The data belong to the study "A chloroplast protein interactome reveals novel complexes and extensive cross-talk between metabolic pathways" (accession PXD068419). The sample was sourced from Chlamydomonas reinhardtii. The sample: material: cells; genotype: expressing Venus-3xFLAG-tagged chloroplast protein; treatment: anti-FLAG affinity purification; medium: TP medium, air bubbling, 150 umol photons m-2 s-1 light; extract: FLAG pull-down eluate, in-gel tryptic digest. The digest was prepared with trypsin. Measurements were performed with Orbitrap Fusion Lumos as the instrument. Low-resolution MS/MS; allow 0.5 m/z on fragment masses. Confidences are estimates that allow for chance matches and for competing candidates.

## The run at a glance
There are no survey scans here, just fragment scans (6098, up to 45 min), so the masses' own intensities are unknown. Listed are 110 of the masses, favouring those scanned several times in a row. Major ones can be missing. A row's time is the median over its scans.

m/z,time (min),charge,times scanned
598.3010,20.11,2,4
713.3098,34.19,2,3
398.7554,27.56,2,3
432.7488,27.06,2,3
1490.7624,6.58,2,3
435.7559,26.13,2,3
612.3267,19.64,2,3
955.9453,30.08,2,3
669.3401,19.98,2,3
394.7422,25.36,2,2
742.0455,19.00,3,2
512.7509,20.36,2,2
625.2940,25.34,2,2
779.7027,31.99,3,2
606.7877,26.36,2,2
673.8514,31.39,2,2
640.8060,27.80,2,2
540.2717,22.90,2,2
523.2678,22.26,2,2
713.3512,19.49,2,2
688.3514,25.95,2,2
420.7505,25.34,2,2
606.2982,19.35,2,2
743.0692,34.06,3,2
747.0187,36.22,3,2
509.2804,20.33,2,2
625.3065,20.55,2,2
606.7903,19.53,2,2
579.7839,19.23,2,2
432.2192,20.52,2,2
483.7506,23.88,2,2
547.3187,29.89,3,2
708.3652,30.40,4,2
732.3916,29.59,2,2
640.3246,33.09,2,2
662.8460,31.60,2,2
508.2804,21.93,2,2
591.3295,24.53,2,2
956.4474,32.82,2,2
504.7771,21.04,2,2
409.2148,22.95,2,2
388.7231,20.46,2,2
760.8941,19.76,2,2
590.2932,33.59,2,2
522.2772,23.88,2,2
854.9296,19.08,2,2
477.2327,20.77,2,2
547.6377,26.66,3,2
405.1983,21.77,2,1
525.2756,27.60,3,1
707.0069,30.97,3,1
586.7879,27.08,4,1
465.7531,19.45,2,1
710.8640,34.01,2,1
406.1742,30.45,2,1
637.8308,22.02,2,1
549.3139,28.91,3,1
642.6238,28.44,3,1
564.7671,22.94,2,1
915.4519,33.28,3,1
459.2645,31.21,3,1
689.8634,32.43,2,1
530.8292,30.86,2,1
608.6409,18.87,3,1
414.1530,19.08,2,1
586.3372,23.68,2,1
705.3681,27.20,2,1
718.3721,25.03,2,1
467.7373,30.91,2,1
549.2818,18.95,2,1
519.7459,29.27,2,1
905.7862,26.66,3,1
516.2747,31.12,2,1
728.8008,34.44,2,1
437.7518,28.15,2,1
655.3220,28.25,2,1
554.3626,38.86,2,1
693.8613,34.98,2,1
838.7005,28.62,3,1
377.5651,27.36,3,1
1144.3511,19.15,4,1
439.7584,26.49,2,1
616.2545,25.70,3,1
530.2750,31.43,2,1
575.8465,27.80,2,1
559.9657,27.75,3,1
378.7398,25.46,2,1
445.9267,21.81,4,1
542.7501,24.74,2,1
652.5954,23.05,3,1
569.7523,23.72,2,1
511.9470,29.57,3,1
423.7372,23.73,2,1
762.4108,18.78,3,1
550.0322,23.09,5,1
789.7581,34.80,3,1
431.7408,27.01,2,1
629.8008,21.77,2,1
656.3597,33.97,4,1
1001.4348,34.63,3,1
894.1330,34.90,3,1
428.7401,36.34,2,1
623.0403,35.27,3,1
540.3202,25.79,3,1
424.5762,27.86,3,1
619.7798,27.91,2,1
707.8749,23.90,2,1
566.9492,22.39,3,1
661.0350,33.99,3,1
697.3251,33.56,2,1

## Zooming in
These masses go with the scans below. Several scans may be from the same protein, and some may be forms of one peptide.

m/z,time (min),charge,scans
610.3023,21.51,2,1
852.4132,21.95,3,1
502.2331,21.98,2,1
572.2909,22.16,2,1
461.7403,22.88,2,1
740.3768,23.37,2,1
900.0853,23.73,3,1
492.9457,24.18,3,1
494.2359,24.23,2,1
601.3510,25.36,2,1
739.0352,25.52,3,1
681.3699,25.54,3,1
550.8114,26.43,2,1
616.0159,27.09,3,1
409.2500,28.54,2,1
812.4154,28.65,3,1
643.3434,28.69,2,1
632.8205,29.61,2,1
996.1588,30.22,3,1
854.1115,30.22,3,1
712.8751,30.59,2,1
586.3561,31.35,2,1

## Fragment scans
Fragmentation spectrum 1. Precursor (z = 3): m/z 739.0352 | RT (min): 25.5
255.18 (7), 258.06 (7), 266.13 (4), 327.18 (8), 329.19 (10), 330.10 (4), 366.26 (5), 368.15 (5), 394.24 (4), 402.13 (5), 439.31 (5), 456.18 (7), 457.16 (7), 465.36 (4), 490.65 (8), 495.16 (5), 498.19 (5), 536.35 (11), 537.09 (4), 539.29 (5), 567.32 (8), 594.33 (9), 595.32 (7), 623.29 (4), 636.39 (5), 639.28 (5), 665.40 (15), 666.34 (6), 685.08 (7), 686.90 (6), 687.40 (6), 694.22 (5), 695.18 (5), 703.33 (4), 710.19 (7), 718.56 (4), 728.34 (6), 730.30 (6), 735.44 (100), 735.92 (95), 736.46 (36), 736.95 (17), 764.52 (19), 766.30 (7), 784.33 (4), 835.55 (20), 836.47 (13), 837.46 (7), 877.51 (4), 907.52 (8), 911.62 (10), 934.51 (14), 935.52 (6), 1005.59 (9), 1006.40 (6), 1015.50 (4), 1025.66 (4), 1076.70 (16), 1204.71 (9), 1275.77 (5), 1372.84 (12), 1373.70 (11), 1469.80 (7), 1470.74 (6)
Shortlist:
1. GSQEGGTEPPAGAAAVAVAHQPGR | very high, 99%
Assigned peaks:
255.18 → b3-18
329.19 → y3
402.13 → b4
439.31 → y4-18
498.19 → b6-18
567.32 → y18(3+)
594.33 → y5
665.40 → y6
666.34 → y6 iso1
686.90 → y15(2+)
728.34 → b8-18
735.44 → y16(2+)
764.52 → y7
835.55 → y8
836.47 → y8 iso1
907.52 → y20(2+)
934.51 → y9
935.52 → y9 iso1
1005.59 → y10
1006.40 → y10 iso1
1076.70 → y11
1204.71 → y13
1275.77 → y14
1372.84 → y15
1373.70 → y15 iso1
1469.80 → y16
1470.74 → y16 iso1

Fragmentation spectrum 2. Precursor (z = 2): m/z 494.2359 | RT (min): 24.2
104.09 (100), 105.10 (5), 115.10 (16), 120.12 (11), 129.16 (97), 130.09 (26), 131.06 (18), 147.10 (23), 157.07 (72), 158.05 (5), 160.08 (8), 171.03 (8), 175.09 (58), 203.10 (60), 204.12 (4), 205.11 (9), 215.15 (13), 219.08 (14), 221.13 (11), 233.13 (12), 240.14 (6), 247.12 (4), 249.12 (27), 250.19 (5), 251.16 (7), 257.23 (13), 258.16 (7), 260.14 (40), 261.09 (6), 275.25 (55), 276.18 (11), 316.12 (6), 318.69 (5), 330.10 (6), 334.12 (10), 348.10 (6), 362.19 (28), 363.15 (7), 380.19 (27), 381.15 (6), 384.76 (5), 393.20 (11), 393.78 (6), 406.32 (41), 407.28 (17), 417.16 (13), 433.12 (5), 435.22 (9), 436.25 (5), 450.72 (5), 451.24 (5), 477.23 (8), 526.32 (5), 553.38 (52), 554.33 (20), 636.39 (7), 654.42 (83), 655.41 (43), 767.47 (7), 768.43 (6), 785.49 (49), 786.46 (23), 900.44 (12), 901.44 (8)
Shortlist:
1. SDMTFMKK | very high, 99%
Assigned peaks:
104.09 → immonium M
120.12 → immonium F
129.16 → y1-18
147.10 → y1
175.09 → a2
203.10 → b2
257.23 → y2-18
275.25 → y2
316.12 → b3-18
334.12 → b3
393.20 → y6(2+)
406.32 → y3
417.16 → b4-18
435.22 → b4
450.72 → y7(2+)
553.38 → y4
554.33 → y4 iso1
636.39 → y5-18
654.42 → y5
655.41 → y5 iso1
767.47 → y6-18
785.49 → y6
786.46 → y6 iso1
900.44 → y7
901.44 → y7 iso1

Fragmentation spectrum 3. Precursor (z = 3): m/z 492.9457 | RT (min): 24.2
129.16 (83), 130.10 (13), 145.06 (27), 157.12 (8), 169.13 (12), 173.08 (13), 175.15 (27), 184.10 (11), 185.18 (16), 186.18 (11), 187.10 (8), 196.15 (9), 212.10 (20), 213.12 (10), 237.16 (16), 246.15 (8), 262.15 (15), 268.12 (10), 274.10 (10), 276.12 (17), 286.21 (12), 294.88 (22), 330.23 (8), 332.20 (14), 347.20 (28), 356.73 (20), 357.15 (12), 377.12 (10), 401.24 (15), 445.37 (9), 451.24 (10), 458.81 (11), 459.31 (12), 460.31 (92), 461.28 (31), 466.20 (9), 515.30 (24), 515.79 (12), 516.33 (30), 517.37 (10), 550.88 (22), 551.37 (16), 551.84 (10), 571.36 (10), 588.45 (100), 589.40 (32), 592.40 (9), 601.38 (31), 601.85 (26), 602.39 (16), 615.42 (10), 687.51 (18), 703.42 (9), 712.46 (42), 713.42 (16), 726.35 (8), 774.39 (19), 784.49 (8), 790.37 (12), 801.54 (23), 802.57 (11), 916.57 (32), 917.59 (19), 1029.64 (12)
Shortlist:
1. M(ox)KTAIDNVKLTAR | very high, 99%
Assigned peaks:
157.12 → y1-18
175.15 → y1
246.15 → y2
276.12 → b2
294.88 → y5(2+)
347.20 → y3
377.12 → b3
445.37 → b8(2+)
458.81 → y8(2+)
460.31 → y4
461.28 → y4 iso1
515.30 → y9(2+)
550.88 → y10(2+)
571.36 → y5-17
588.45 → y5
589.40 → y5 iso1
601.38 → y11(2+)
687.51 → y6
784.49 → y7-17
790.37 → b7
801.54 → y7
802.57 → y7 iso1
916.57 → y8
917.59 → y8 iso1
1029.64 → y9

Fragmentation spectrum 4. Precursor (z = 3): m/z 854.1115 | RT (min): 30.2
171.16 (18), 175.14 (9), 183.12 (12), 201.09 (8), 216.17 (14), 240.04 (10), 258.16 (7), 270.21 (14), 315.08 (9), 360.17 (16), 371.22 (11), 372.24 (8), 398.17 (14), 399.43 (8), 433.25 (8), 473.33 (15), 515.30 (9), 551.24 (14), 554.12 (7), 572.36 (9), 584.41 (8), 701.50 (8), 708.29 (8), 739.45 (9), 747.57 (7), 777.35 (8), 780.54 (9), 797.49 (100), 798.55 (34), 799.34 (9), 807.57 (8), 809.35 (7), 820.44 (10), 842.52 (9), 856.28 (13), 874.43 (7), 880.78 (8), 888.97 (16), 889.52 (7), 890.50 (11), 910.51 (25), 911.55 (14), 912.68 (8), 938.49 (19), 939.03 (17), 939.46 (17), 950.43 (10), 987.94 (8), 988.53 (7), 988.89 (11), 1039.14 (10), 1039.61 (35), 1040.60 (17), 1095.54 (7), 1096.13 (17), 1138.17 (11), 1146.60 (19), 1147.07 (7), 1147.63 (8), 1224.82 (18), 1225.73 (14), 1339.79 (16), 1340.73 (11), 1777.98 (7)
Shortlist:
1. LGVTNTVVC(cam)NYDGKELPQVLGQR | very high, 99%
Assigned peaks:
171.16 → b2
175.14 → y1
270.21 → b3
360.17 → y3
371.22 → b4
399.43 → y7(2+)
473.33 → y4
572.36 → y5
584.41 → y10(2+)
780.54 → y7-17
797.49 → y7
798.55 → y7 iso1
809.35 → y14(2+)
888.97 → y15(2+)
910.51 → y8
911.55 → y8 iso1
938.49 → y16(2+)
987.94 → y17(2+)
1039.61 → y9
1040.60 → y9 iso1
1095.54 → y19(2+)
1224.82 → y11
1225.73 → y11 iso1
1339.79 → y12
1340.73 → y12 iso1

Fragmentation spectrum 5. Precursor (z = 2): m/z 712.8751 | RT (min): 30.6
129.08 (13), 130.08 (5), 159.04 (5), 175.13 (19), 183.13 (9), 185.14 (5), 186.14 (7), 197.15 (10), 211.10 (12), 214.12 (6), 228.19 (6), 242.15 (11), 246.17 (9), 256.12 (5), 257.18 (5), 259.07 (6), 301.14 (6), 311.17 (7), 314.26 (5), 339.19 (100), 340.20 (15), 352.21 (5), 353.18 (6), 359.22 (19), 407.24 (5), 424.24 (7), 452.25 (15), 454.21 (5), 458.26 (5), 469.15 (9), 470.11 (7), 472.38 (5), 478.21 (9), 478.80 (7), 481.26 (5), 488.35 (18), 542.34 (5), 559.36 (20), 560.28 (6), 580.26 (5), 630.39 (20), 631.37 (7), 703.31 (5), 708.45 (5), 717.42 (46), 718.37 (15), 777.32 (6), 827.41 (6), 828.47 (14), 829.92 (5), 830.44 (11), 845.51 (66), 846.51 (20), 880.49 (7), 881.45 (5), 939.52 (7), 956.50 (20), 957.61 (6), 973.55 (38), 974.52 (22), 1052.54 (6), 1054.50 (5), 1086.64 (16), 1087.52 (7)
Shortlist: unidentified

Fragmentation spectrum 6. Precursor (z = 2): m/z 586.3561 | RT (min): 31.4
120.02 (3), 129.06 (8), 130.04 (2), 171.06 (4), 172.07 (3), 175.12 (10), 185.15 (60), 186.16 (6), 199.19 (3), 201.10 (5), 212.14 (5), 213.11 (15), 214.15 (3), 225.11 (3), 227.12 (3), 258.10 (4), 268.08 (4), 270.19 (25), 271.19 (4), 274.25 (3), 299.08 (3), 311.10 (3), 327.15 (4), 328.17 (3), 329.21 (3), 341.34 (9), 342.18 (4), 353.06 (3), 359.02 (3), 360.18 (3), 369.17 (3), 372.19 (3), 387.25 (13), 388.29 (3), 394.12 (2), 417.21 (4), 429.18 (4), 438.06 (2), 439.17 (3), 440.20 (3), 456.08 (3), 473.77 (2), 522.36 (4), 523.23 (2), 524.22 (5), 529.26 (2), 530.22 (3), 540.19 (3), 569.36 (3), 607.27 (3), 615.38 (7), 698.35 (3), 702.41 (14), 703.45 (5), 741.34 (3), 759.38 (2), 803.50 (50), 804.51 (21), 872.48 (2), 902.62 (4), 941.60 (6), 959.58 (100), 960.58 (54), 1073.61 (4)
Shortlist:
1. VIGVTSLDIVR | very high, 99%
Assigned peaks:
175.12 → y1
185.15 → a2
213.11 → b2
270.19 → b3
274.25 → y2
341.34 → a4
387.25 → y3
388.29 → y3 iso1
615.38 → y5
702.41 → y6
703.45 → y6 iso1
803.50 → y7
804.51 → y7 iso1
902.62 → y8
941.60 → y9-18
959.58 → y9
960.58 → y9 iso1

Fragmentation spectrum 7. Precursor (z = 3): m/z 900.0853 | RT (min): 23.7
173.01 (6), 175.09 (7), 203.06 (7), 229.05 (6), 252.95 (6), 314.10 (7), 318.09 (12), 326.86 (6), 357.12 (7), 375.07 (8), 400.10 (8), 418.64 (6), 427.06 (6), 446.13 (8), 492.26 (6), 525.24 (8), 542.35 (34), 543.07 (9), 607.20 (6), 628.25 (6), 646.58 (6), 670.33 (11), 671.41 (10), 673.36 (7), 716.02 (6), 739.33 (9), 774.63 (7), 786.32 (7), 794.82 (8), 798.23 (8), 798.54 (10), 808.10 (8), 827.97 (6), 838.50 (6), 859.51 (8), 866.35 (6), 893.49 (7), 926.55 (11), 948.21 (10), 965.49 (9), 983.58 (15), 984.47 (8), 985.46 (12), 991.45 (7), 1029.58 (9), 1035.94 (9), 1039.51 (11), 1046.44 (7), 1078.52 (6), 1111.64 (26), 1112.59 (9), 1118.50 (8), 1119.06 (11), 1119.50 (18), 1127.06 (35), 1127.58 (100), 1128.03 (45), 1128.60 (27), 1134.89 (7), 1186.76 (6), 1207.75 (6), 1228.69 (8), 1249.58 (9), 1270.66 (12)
Shortlist:
1. SDDGAPSSSGGRGDVELQGGAQQPAQAR | very high, 99%
Assigned peaks:
203.06 → b2
318.09 → b3
357.12 → b4-18
375.07 → b4
400.10 → y7(2+)
446.13 → b5
492.26 → y10(2+)
525.24 → b6-18
542.35 → y5
670.33 → y6
673.36 → b15(2+)
786.32 → b9-18
794.82 → b17(2+) or y25(3+)
798.54 → y7
926.55 → y9
948.21 → y19(2+)
965.49 → y10-18
983.58 → y10
984.47 → y10 iso1
991.45 → y20(2+)
1111.64 → y11
1112.59 → y11 iso1
1127.06 → y23(2+)
1207.75 → y12-17

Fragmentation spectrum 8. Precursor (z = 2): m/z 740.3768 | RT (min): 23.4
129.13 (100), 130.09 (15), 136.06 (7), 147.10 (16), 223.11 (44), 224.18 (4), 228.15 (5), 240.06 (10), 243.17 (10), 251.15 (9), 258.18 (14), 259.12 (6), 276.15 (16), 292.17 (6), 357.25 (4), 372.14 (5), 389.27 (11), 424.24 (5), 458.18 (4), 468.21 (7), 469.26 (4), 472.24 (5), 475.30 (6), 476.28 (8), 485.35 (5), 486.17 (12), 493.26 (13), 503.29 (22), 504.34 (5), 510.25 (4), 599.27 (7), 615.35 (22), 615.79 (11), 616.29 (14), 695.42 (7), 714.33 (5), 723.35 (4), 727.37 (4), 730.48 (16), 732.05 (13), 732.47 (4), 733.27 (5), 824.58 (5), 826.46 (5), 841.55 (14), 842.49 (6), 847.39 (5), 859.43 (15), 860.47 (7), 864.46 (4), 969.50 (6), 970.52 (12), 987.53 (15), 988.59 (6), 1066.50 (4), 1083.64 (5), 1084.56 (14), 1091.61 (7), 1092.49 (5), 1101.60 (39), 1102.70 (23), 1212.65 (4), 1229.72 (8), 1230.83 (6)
Shortlist:
1. SYKNQENINLEK | very high, 99%
Assigned peaks:
129.13 → y1-18
136.06 → immonium Y
147.10 → y1
223.11 → a2
251.15 → b2
258.18 → y2-18
276.15 → y2
372.14 → y3-17
389.27 → y3
475.30 → b4-18
476.28 → b4-17
486.17 → y4-17
493.26 → b4
503.29 → y4
504.34 → y4 iso1
599.27 → y5-17
615.35 → y10(2+)
730.48 → y6
841.55 → y7-18
847.39 → b7-17
859.43 → y7
860.47 → y7 iso1
864.46 → b7
969.50 → y8-18
970.52 → y8-17
987.53 → y8
988.59 → y8 iso1
1083.64 → y9-18
1084.56 → y9-17
1091.61 → b9
1092.49 → b9 iso1
1101.60 → y9
1102.70 → y9 iso1
1212.65 → y10-17
1229.72 → y10
1230.83 → y10 iso1

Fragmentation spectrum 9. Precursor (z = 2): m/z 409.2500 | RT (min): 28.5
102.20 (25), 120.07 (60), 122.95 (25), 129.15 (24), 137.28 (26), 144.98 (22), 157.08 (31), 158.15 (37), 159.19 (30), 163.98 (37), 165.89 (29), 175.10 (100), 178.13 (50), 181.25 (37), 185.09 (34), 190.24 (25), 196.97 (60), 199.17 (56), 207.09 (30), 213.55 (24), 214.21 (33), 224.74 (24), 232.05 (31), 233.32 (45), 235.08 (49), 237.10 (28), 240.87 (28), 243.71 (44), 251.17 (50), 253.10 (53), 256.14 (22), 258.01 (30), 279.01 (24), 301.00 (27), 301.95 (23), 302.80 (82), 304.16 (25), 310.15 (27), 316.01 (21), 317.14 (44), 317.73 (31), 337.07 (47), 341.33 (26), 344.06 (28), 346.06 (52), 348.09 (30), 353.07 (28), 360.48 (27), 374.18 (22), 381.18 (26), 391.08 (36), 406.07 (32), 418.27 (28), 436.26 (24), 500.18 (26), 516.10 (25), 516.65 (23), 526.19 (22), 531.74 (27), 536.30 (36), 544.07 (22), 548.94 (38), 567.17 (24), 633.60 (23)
Shortlist: no peptide assigned

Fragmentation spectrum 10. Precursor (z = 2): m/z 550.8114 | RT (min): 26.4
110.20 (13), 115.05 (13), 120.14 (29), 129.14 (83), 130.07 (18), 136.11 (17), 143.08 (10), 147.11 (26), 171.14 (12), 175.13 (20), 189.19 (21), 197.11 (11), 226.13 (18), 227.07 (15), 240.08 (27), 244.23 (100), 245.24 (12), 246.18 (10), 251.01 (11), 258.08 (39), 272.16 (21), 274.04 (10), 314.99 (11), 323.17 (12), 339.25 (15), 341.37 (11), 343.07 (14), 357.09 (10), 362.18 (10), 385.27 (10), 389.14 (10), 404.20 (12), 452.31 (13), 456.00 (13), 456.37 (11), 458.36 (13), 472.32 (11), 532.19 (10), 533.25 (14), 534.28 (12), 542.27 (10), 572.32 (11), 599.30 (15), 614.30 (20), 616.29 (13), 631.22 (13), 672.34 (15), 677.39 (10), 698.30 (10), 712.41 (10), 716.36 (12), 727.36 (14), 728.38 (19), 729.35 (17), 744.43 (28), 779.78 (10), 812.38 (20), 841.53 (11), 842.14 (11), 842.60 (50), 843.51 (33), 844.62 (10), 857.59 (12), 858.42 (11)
Shortlist:
1. KC(cam)IDNLLPK | very high, 99%
Assigned peaks:
129.14 → y1-18
147.11 → y1
226.13 → y2-18
244.23 → y2
272.16 → b2-17
339.25 → y3-18
357.09 → y3
385.27 → b3-17
614.30 → b5-17
631.22 → b5
727.36 → b6-17
744.43 → b6
812.38 → y7
857.59 → b7

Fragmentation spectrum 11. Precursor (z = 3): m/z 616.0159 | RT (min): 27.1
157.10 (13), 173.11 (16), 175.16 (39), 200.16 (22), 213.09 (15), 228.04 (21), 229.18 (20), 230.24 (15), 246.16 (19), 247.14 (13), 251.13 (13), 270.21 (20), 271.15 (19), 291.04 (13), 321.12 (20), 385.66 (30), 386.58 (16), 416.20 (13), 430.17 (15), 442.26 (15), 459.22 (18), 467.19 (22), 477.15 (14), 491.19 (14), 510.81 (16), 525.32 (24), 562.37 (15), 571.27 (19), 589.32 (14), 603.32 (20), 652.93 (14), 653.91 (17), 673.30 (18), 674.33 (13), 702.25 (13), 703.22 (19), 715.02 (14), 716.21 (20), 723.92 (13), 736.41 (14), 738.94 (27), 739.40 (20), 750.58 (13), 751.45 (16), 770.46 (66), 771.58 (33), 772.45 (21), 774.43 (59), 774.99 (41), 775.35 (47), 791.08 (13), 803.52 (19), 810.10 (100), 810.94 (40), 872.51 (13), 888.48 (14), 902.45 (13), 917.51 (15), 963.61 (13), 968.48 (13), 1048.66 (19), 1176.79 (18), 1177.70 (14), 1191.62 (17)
Shortlist:
1. AGVAAGSRPPVIPAGVAEAR | very high, 99%
Assigned peaks:
157.10 → y1-18
175.16 → y1
200.16 → a3
228.04 → b3 or y2-18
246.16 → y2
442.26 → y9(2+)
589.32 → y12(2+)
673.30 → y7
736.41 → b17(2+)
738.94 → y15(2+)
770.46 → y8
771.58 → y8 iso1
774.43 → y16(2+)
810.10 → y17(2+)
888.48 → y19(2+)
963.61 → b11
1176.79 → y12
1177.70 → y12 iso1

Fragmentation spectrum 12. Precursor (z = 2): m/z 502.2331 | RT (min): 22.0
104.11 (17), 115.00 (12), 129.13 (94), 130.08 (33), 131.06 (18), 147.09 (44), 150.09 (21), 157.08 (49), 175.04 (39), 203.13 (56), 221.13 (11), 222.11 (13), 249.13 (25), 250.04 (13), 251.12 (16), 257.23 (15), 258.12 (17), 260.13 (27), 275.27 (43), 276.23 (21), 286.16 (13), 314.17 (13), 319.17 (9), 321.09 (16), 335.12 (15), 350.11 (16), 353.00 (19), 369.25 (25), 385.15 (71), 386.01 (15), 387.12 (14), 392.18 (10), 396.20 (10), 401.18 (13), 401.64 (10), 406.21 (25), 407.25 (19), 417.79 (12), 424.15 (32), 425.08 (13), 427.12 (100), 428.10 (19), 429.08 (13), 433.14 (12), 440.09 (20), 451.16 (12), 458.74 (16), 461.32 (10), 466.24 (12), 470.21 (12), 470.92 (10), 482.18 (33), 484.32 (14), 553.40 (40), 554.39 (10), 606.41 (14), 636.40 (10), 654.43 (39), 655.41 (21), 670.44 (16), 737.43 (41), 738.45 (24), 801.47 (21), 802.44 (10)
Against scan 2, the neutral mass is about 15.99 Da heavier. The peaks in common include scan 2's b2, y1, y2, y3, y4 and y5. Shifted by that mass, divided by the ion's charge: scan 2's b3 to 350.11, b4 to 451.16, y6 to 801.47, y7(2+) to 458.74.
Shortlist:
1. SDM(ox)TFMKK | very high, 99%
Assigned peaks:
104.11 → immonium M
129.13 → y1-18
147.09 → y1
175.04 → a2
203.13 → b2
257.23 → y2-18
275.27 → y2
350.11 → b3
406.21 → y3
433.14 → b4-18
451.16 → b4
458.74 → y7(2+)
553.40 → y4
554.39 → y4 iso1
636.40 → y5-18
654.43 → y5
655.41 → y5 iso1
801.47 → y6
802.44 → y6 iso1

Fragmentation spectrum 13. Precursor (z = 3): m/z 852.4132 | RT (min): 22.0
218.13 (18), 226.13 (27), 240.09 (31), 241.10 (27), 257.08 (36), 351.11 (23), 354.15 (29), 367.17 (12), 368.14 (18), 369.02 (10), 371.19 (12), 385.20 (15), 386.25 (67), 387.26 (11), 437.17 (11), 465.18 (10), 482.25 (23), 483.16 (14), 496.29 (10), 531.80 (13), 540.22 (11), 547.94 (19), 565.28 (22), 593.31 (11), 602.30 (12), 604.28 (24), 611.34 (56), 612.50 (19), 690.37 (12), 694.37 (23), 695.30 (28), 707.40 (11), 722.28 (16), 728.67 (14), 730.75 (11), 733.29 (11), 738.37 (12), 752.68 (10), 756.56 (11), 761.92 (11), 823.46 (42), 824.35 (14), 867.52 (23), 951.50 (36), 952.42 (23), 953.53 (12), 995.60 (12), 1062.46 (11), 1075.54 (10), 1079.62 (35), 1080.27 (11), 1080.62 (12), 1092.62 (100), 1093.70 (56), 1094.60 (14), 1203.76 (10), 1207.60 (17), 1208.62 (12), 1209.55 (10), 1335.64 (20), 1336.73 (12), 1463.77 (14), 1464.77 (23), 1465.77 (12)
Shortlist:
1. HLGEQEEQQQQQPQQQPQPAAK | very high, 99%
Assigned peaks:
218.13 → y2
386.25 → y4
387.26 → y4 iso1
437.17 → b4
496.29 → y5-18
540.22 → b9(2+)
565.28 → b5
604.28 → b10(2+)
611.34 → y6
612.50 → y6 iso1
694.37 → b6
823.46 → b7
824.35 → b7 iso1
867.52 → y8
951.50 → b8
952.42 → b8 iso1
995.60 → y9
1062.46 → b9-17
1079.62 → b9
1092.62 → y10
1093.70 → y10 iso1
1207.60 → b10
1208.62 → b10 iso1
1335.64 → b11
1336.73 → b11 iso1
1463.77 → b12

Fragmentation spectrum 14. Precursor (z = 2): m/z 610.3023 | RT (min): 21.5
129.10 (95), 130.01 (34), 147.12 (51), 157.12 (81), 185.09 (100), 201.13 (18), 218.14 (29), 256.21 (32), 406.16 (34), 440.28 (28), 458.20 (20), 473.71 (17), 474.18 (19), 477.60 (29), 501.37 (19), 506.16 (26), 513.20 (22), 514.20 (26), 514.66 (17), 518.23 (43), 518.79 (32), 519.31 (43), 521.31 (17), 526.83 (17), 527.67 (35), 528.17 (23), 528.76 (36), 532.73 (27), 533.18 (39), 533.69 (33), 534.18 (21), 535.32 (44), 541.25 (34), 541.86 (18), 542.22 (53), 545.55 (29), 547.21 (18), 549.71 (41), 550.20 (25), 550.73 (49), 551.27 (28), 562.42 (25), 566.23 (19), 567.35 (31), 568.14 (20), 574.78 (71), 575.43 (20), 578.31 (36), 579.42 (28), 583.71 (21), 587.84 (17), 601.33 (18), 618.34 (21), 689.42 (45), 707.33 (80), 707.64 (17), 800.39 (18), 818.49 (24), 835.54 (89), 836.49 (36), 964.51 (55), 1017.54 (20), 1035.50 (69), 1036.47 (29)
Shortlist:
1. ALAEKEGDGMAK | very high, 99%
Assigned peaks:
129.10 → y1-18
147.12 → y1
157.12 → a2
185.09 → b2
201.13 → y2-17
218.14 → y2
256.21 → b3
406.16 → y4
513.20 → b5
518.23 → y10(2+)
521.31 → y5
574.78 → y11(2+)
578.31 → y6
601.33 → p-18(2+)
707.33 → y7
835.54 → y8
836.49 → y8 iso1
964.51 → y9
1035.50 → y10
1036.47 → y10 iso1

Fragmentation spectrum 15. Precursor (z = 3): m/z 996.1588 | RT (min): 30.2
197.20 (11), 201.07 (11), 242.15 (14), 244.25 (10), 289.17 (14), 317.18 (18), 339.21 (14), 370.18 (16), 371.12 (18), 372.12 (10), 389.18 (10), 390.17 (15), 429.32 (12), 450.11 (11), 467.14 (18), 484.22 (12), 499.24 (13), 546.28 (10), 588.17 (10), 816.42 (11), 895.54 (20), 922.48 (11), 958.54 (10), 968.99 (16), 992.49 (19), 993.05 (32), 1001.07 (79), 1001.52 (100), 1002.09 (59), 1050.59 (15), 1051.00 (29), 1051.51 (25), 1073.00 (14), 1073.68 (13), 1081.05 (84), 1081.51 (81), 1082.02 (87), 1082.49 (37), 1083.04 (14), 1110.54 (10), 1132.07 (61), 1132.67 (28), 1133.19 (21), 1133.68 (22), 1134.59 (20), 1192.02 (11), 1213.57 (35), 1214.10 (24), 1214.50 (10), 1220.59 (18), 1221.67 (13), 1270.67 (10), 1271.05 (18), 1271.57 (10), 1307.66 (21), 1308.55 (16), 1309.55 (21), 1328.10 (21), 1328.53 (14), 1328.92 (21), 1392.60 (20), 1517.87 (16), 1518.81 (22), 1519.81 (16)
Shortlist:
1. AAVEC(cam)GVSIVPGTNNPLSSPDEAREFAAK | high, 90%
Assigned peaks:
201.07 → y2-17
242.15 → b3
289.17 → y3
371.12 → b4
588.17 → b6
816.42 → y15(2+)
958.54 → a10
1001.07 → y19(2+)
1051.00 → y20(2+)
1213.57 → a13
1220.59 → y11
1221.67 → y11 iso1
1307.66 → y12
1308.55 → y12 iso1
1517.87 → y14

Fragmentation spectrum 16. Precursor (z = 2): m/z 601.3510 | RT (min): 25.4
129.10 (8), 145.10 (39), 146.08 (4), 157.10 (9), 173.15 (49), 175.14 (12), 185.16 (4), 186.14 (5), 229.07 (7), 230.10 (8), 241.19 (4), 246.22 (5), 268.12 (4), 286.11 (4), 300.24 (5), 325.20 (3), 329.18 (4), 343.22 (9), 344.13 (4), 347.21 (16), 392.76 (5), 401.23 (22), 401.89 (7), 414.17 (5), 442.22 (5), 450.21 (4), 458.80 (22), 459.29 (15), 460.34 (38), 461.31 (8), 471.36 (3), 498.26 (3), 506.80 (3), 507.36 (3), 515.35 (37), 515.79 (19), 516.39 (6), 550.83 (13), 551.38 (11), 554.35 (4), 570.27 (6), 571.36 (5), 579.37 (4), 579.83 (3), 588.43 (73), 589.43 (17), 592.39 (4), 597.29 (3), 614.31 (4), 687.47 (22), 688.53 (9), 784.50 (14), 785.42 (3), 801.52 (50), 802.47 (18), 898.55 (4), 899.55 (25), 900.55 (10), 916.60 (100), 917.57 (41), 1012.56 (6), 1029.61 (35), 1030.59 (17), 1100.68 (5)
Relative to scan 3, this peptide measures about 275.13 Da lighter. Recurring here: that scan's y5, y6, y7, y8, y8(2+), y9, y9(2+) and y10(2+).
Shortlist:
1. TAIDNVKLTAR | very high, 99%
Assigned peaks:
145.10 → a2
157.10 → y1-18
173.15 → b2
175.14 → y1
229.07 → y2-17
246.22 → y2
268.12 → b3-18
286.11 → b3
329.18 → y3-18
347.21 → y3
401.23 → b4
442.22 → y4-18
458.80 → y8(2+)
460.34 → y4
461.31 → y4 iso1
498.26 → b5-17
515.79 → y9(2+)
550.83 → y10(2+)
588.43 → y5
589.43 → y5 iso1
592.39 → p-18(2+)
597.29 → b6-17
614.31 → b6
687.47 → y6
688.53 → y6 iso1
784.50 → y7-17
785.42 → y7-17 iso1
801.52 → y7
802.47 → y7 iso1
898.55 → y8-18
899.55 → y8-17
900.55 → y8-17 iso1
916.60 → y8
917.57 → y8 iso1
1012.56 → y9-17
1029.61 → y9
1030.59 → y9 iso1
1100.68 → y10

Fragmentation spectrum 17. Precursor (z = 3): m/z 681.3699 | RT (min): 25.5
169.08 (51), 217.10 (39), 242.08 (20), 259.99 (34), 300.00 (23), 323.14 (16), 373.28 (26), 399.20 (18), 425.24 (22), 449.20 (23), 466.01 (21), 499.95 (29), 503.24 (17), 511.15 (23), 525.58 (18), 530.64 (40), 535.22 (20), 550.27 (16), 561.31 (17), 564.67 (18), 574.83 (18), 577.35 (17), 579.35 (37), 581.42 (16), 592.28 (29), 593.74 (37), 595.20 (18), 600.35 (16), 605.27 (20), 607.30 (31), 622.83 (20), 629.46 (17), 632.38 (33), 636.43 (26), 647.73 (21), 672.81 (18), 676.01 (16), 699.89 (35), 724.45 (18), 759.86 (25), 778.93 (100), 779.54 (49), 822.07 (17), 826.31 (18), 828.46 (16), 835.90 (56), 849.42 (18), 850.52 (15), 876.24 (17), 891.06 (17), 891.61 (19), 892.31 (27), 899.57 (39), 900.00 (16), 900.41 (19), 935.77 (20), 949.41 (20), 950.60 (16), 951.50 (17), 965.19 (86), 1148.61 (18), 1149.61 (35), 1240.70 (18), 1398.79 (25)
Shortlist:
1. IMQISAHLAQNKKDFAAR | very high, 99%
Assigned peaks:
217.10 → a2
373.28 → b3
561.31 → y5-18
574.83 → y10(2+)
579.35 → y5
699.89 → y12(2+)
778.93 → y14(2+)
835.90 → y15(2+)
965.19 → y17(2+)
1148.61 → y10
1398.79 → y12

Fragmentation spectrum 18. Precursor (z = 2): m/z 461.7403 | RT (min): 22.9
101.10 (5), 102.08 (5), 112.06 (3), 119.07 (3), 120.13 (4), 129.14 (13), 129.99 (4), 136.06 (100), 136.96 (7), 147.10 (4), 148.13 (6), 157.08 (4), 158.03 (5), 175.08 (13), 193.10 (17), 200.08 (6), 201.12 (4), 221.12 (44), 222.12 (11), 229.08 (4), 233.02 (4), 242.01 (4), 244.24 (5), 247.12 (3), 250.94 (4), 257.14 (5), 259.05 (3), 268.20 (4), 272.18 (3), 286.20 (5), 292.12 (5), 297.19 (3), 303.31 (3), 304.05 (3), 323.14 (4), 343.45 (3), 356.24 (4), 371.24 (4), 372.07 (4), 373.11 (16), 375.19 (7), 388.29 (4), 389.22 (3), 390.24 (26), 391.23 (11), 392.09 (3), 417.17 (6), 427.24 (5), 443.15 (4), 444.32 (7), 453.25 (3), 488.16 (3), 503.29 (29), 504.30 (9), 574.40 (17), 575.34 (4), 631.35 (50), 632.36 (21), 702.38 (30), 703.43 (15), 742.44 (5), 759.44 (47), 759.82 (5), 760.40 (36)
Shortlist:
1. YGAGAISQR | very high, 99%
Assigned peaks:
157.08 → y1-18
175.08 → y1
193.10 → a2
221.12 → b2
286.20 → y2-17
292.12 → b3
303.31 → y2
373.11 → y3-17
390.24 → y3
503.29 → y4
504.30 → y4 iso1
574.40 → y5
575.34 → y5 iso1
631.35 → y6
632.36 → y6 iso1
702.38 → y7
703.43 → y7 iso1
742.44 → y8-17
759.44 → y8

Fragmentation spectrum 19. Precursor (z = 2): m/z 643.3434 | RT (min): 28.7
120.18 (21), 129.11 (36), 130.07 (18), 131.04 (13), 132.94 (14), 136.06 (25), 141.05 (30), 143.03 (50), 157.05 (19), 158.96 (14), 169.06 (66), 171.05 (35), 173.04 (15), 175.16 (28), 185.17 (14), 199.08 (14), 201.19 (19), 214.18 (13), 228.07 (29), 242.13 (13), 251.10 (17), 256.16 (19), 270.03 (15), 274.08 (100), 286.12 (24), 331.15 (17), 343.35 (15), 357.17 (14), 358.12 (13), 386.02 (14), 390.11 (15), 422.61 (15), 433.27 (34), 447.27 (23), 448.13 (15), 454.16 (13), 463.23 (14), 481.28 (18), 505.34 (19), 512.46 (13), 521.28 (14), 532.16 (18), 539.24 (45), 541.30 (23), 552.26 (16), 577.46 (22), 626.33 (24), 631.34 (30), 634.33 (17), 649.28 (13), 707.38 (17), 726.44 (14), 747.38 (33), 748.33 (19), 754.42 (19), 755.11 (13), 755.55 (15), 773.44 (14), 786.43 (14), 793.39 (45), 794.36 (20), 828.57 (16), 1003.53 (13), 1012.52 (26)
Shortlist:
1. GLDFVKSPPAPAS | very high, 99%
Assigned peaks:
120.18 → immonium F
143.03 → a2
171.05 → b2
274.08 → y3
286.12 → b3
433.27 → b4
521.28 → y6-18
532.16 → b5
539.24 → y6
626.33 → y7
634.33 → p-18(2+)
747.38 → b7
748.33 → b7 iso1
754.42 → y8
1012.52 → b10

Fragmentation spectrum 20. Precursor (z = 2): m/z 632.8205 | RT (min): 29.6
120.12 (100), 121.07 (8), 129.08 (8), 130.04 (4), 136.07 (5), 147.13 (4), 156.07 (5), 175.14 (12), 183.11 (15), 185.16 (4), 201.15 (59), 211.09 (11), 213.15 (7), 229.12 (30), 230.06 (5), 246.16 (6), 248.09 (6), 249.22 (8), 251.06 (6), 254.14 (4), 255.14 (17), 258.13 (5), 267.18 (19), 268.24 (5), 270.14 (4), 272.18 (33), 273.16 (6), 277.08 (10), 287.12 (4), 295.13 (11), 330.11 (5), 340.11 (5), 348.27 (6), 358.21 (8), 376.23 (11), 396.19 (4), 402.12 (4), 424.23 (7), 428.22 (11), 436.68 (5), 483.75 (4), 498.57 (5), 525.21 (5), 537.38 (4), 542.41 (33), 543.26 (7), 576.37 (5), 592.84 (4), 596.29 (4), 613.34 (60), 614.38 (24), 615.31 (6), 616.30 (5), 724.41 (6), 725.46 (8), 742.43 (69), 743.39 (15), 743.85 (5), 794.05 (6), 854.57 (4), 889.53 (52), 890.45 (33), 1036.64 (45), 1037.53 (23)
Shortlist:
1. EVFFEANGVPR | very high, 99%
Assigned peaks:
120.12 → immonium F
175.14 → y1
201.15 → a2
211.09 → b2-18
229.12 → b2
254.14 → y2-18
255.14 → y2-17
272.18 → y2
348.27 → a3
358.21 → b3-18
376.23 → b3
428.22 → y4
525.21 → y5-17
542.41 → y5
543.26 → y5 iso1
596.29 → y6-17
613.34 → y6
614.38 → y6 iso1
724.41 → y7-18
725.46 → y7-17
742.43 → y7
743.39 → y7 iso1
889.53 → y8
890.45 → y8 iso1
1036.64 → y9
1037.53 → y9 iso1

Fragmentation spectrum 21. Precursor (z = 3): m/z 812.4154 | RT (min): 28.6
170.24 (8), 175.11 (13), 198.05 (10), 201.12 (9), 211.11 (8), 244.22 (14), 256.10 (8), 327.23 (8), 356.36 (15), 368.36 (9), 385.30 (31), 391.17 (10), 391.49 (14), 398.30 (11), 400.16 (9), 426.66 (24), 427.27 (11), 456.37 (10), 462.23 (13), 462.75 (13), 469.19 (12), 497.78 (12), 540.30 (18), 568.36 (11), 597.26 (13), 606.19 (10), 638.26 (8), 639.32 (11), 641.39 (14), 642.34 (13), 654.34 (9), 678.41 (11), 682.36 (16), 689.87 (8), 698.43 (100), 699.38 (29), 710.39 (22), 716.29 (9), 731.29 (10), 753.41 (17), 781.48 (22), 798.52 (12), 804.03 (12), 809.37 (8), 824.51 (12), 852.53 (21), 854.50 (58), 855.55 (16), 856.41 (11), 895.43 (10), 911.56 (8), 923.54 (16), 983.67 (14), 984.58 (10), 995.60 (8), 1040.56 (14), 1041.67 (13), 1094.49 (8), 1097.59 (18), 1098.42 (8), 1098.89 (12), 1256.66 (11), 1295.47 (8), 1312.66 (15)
Shortlist:
1. VPGTAAAAAAAAAEGGTGGEGVGGQAPLR | very high, 99%
Assigned peaks:
175.11 → y1
327.23 → a4
385.30 → y3
398.30 → a5
456.37 → y4
568.36 → b7
639.32 → b8
641.39 → y6
698.43 → y7
699.38 → y7 iso1
710.39 → b9
753.41 → a10
781.48 → b10
824.51 → a11
852.53 → b11
854.50 → y9
855.55 → y9 iso1
923.54 → b12
983.67 → y10
984.58 → y10 iso1
1040.56 → y11
1097.59 → y12
1098.42 → y12 iso1
1312.66 → y15

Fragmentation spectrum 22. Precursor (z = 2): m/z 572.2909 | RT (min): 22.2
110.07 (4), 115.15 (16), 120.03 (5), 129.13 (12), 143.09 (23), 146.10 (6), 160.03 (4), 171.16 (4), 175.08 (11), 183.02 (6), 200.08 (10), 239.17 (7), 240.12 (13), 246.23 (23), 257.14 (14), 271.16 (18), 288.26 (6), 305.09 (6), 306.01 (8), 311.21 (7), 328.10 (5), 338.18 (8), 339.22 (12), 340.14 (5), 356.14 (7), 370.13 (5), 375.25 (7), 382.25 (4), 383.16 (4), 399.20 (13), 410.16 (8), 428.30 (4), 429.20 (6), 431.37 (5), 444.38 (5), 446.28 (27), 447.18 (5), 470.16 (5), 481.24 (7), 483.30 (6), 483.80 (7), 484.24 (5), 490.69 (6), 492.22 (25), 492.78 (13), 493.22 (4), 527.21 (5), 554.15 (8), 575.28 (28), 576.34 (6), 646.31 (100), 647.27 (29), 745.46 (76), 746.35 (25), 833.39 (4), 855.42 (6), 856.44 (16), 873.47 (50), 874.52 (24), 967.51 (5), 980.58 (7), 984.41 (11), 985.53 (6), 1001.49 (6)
Shortlist:
1. AAQQVAEAEAR | very high, 99%
Assigned peaks:
115.15 → a2
143.09 → b2
175.08 → y1
246.23 → y2
271.16 → b3
288.26 → y5(2+)
375.25 → y3
382.25 → b4-17
399.20 → b4
429.20 → y4-17
446.28 → y4
447.18 → y4 iso1
481.24 → b5-17
492.22 → y9-18(2+)
575.28 → y5
576.34 → y5 iso1
646.31 → y6
647.27 → y6 iso1
745.46 → y7
746.35 → y7 iso1
855.42 → y8-18
856.44 → y8-17
873.47 → y8
874.52 → y8 iso1
984.41 → y9-17
985.53 → y9-17 iso1
1001.49 → y9

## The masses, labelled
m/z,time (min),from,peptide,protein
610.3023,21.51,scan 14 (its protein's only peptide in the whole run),ALAEKEGDGMAK,Dihydrolipoyl dehydrogenase (A0A2K3E5S1) (rests on one peptide)
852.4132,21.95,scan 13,HLGEQEEQQQQQPQQQPQPAAK,Uncharacterized protein (A0A2K3DF94)
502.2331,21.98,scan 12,SDM(ox)TFMKK,FAS1 domain-containing protein (A0A2K3DDA0)
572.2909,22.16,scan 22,AAQQVAEAEAR,Uncharacterized protein (A0A2K3DF94)
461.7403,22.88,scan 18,YGAGAISQR,Uncharacterized protein (A0A2K3DMK8)
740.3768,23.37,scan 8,SYKNQENINLEK,30S ribosomal protein S15 (A8HWZ8)
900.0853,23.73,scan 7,SDDGAPSSSGGRGDVELQGGAQQPAQAR,Uncharacterized protein (A0A2K3DF94)
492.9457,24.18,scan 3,M(ox)KTAIDNVKLTAR,FAS1 domain-containing protein (A0A2K3DDA0)
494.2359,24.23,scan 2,SDMTFMKK,FAS1 domain-containing protein (A0A2K3DDA0)
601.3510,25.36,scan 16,TAIDNVKLTAR,FAS1 domain-containing protein (A0A2K3DDA0)
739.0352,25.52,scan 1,GSQEGGTEPPAGAAAVAVAHQPGR,Uncharacterized protein (A0A2K3DF94)
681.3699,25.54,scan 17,IMQISAHLAQNKKDFAAR,30S ribosomal protein S15 (A8HWZ8)
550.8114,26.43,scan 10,KC(cam)IDNLLPK,FAS1 domain-containing protein (A0A2K3DDA0)
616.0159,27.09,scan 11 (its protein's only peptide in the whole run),AGVAAGSRPPVIPAGVAEAR,Nucleolar GTP-binding protein 1 (A0A2K3DBT0) (rests on one peptide)
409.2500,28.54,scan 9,no label,-
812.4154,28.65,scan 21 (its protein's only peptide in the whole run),VPGTAAAAAAAAAEGGTGGEGVGGQAPLR,Intron-binding protein aquarius (A0A2K3DR41) (rests on one peptide)
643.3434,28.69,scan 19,GLDFVKSPPAPAS,MDH2
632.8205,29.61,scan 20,EVFFEANGVPR,Uncharacterized protein (A0A2K3DMK8)
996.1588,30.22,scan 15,AAVEC(cam)GVSIVPGTNNPLSSPDEAREFAAK,Uncharacterized protein (A0A2K3DMK8)
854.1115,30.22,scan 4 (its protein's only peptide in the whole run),LGVTNTVVC(cam)NYDGKELPQVLGQR,SAM-dependent MTase RsmB/NOP-type domain-containing protein (A0A2K3DNJ8) (rests on one peptide)
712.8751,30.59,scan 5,no label,-
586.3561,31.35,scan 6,VIGVTSLDIVR,MDH2

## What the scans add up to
- Scans 1, 7, 13 and 22: 4 peptides of Uncharacterized protein (CHLRE_09g405701v5, A0A2K3DF94). These scans cover residues 144-154, 259-286 and 429-474 of its 1040 residues.
- Scans 2, 3, 10, 12 and 16: 4 peptides of FAS1 domain-containing protein (CHLRE_09g394200v5, A0A2K3DDA0). These scans cover residues 36-51 and 340-352 of its 1496 residues.
- Scans 6 and 19: 2 peptides of malate dehydrogenase (MDH2, P93106). These scans cover residues 178-188 and 343-355 of its 355 residues.
- Scans 8 and 17: 2 peptides of 30S ribosomal protein S15 (CHLRE_06g264300v5, A8HWZ8). These scans cover residues 35-46 and 71-88 of its 141 residues.
- Scans 15, 18 and 20: 3 peptides of Uncharacterized protein (CHLRE_06g258700v5, A0A2K3DMK8). These scans cover residues 62-90, 727-735 and 806-816 of its 946 residues.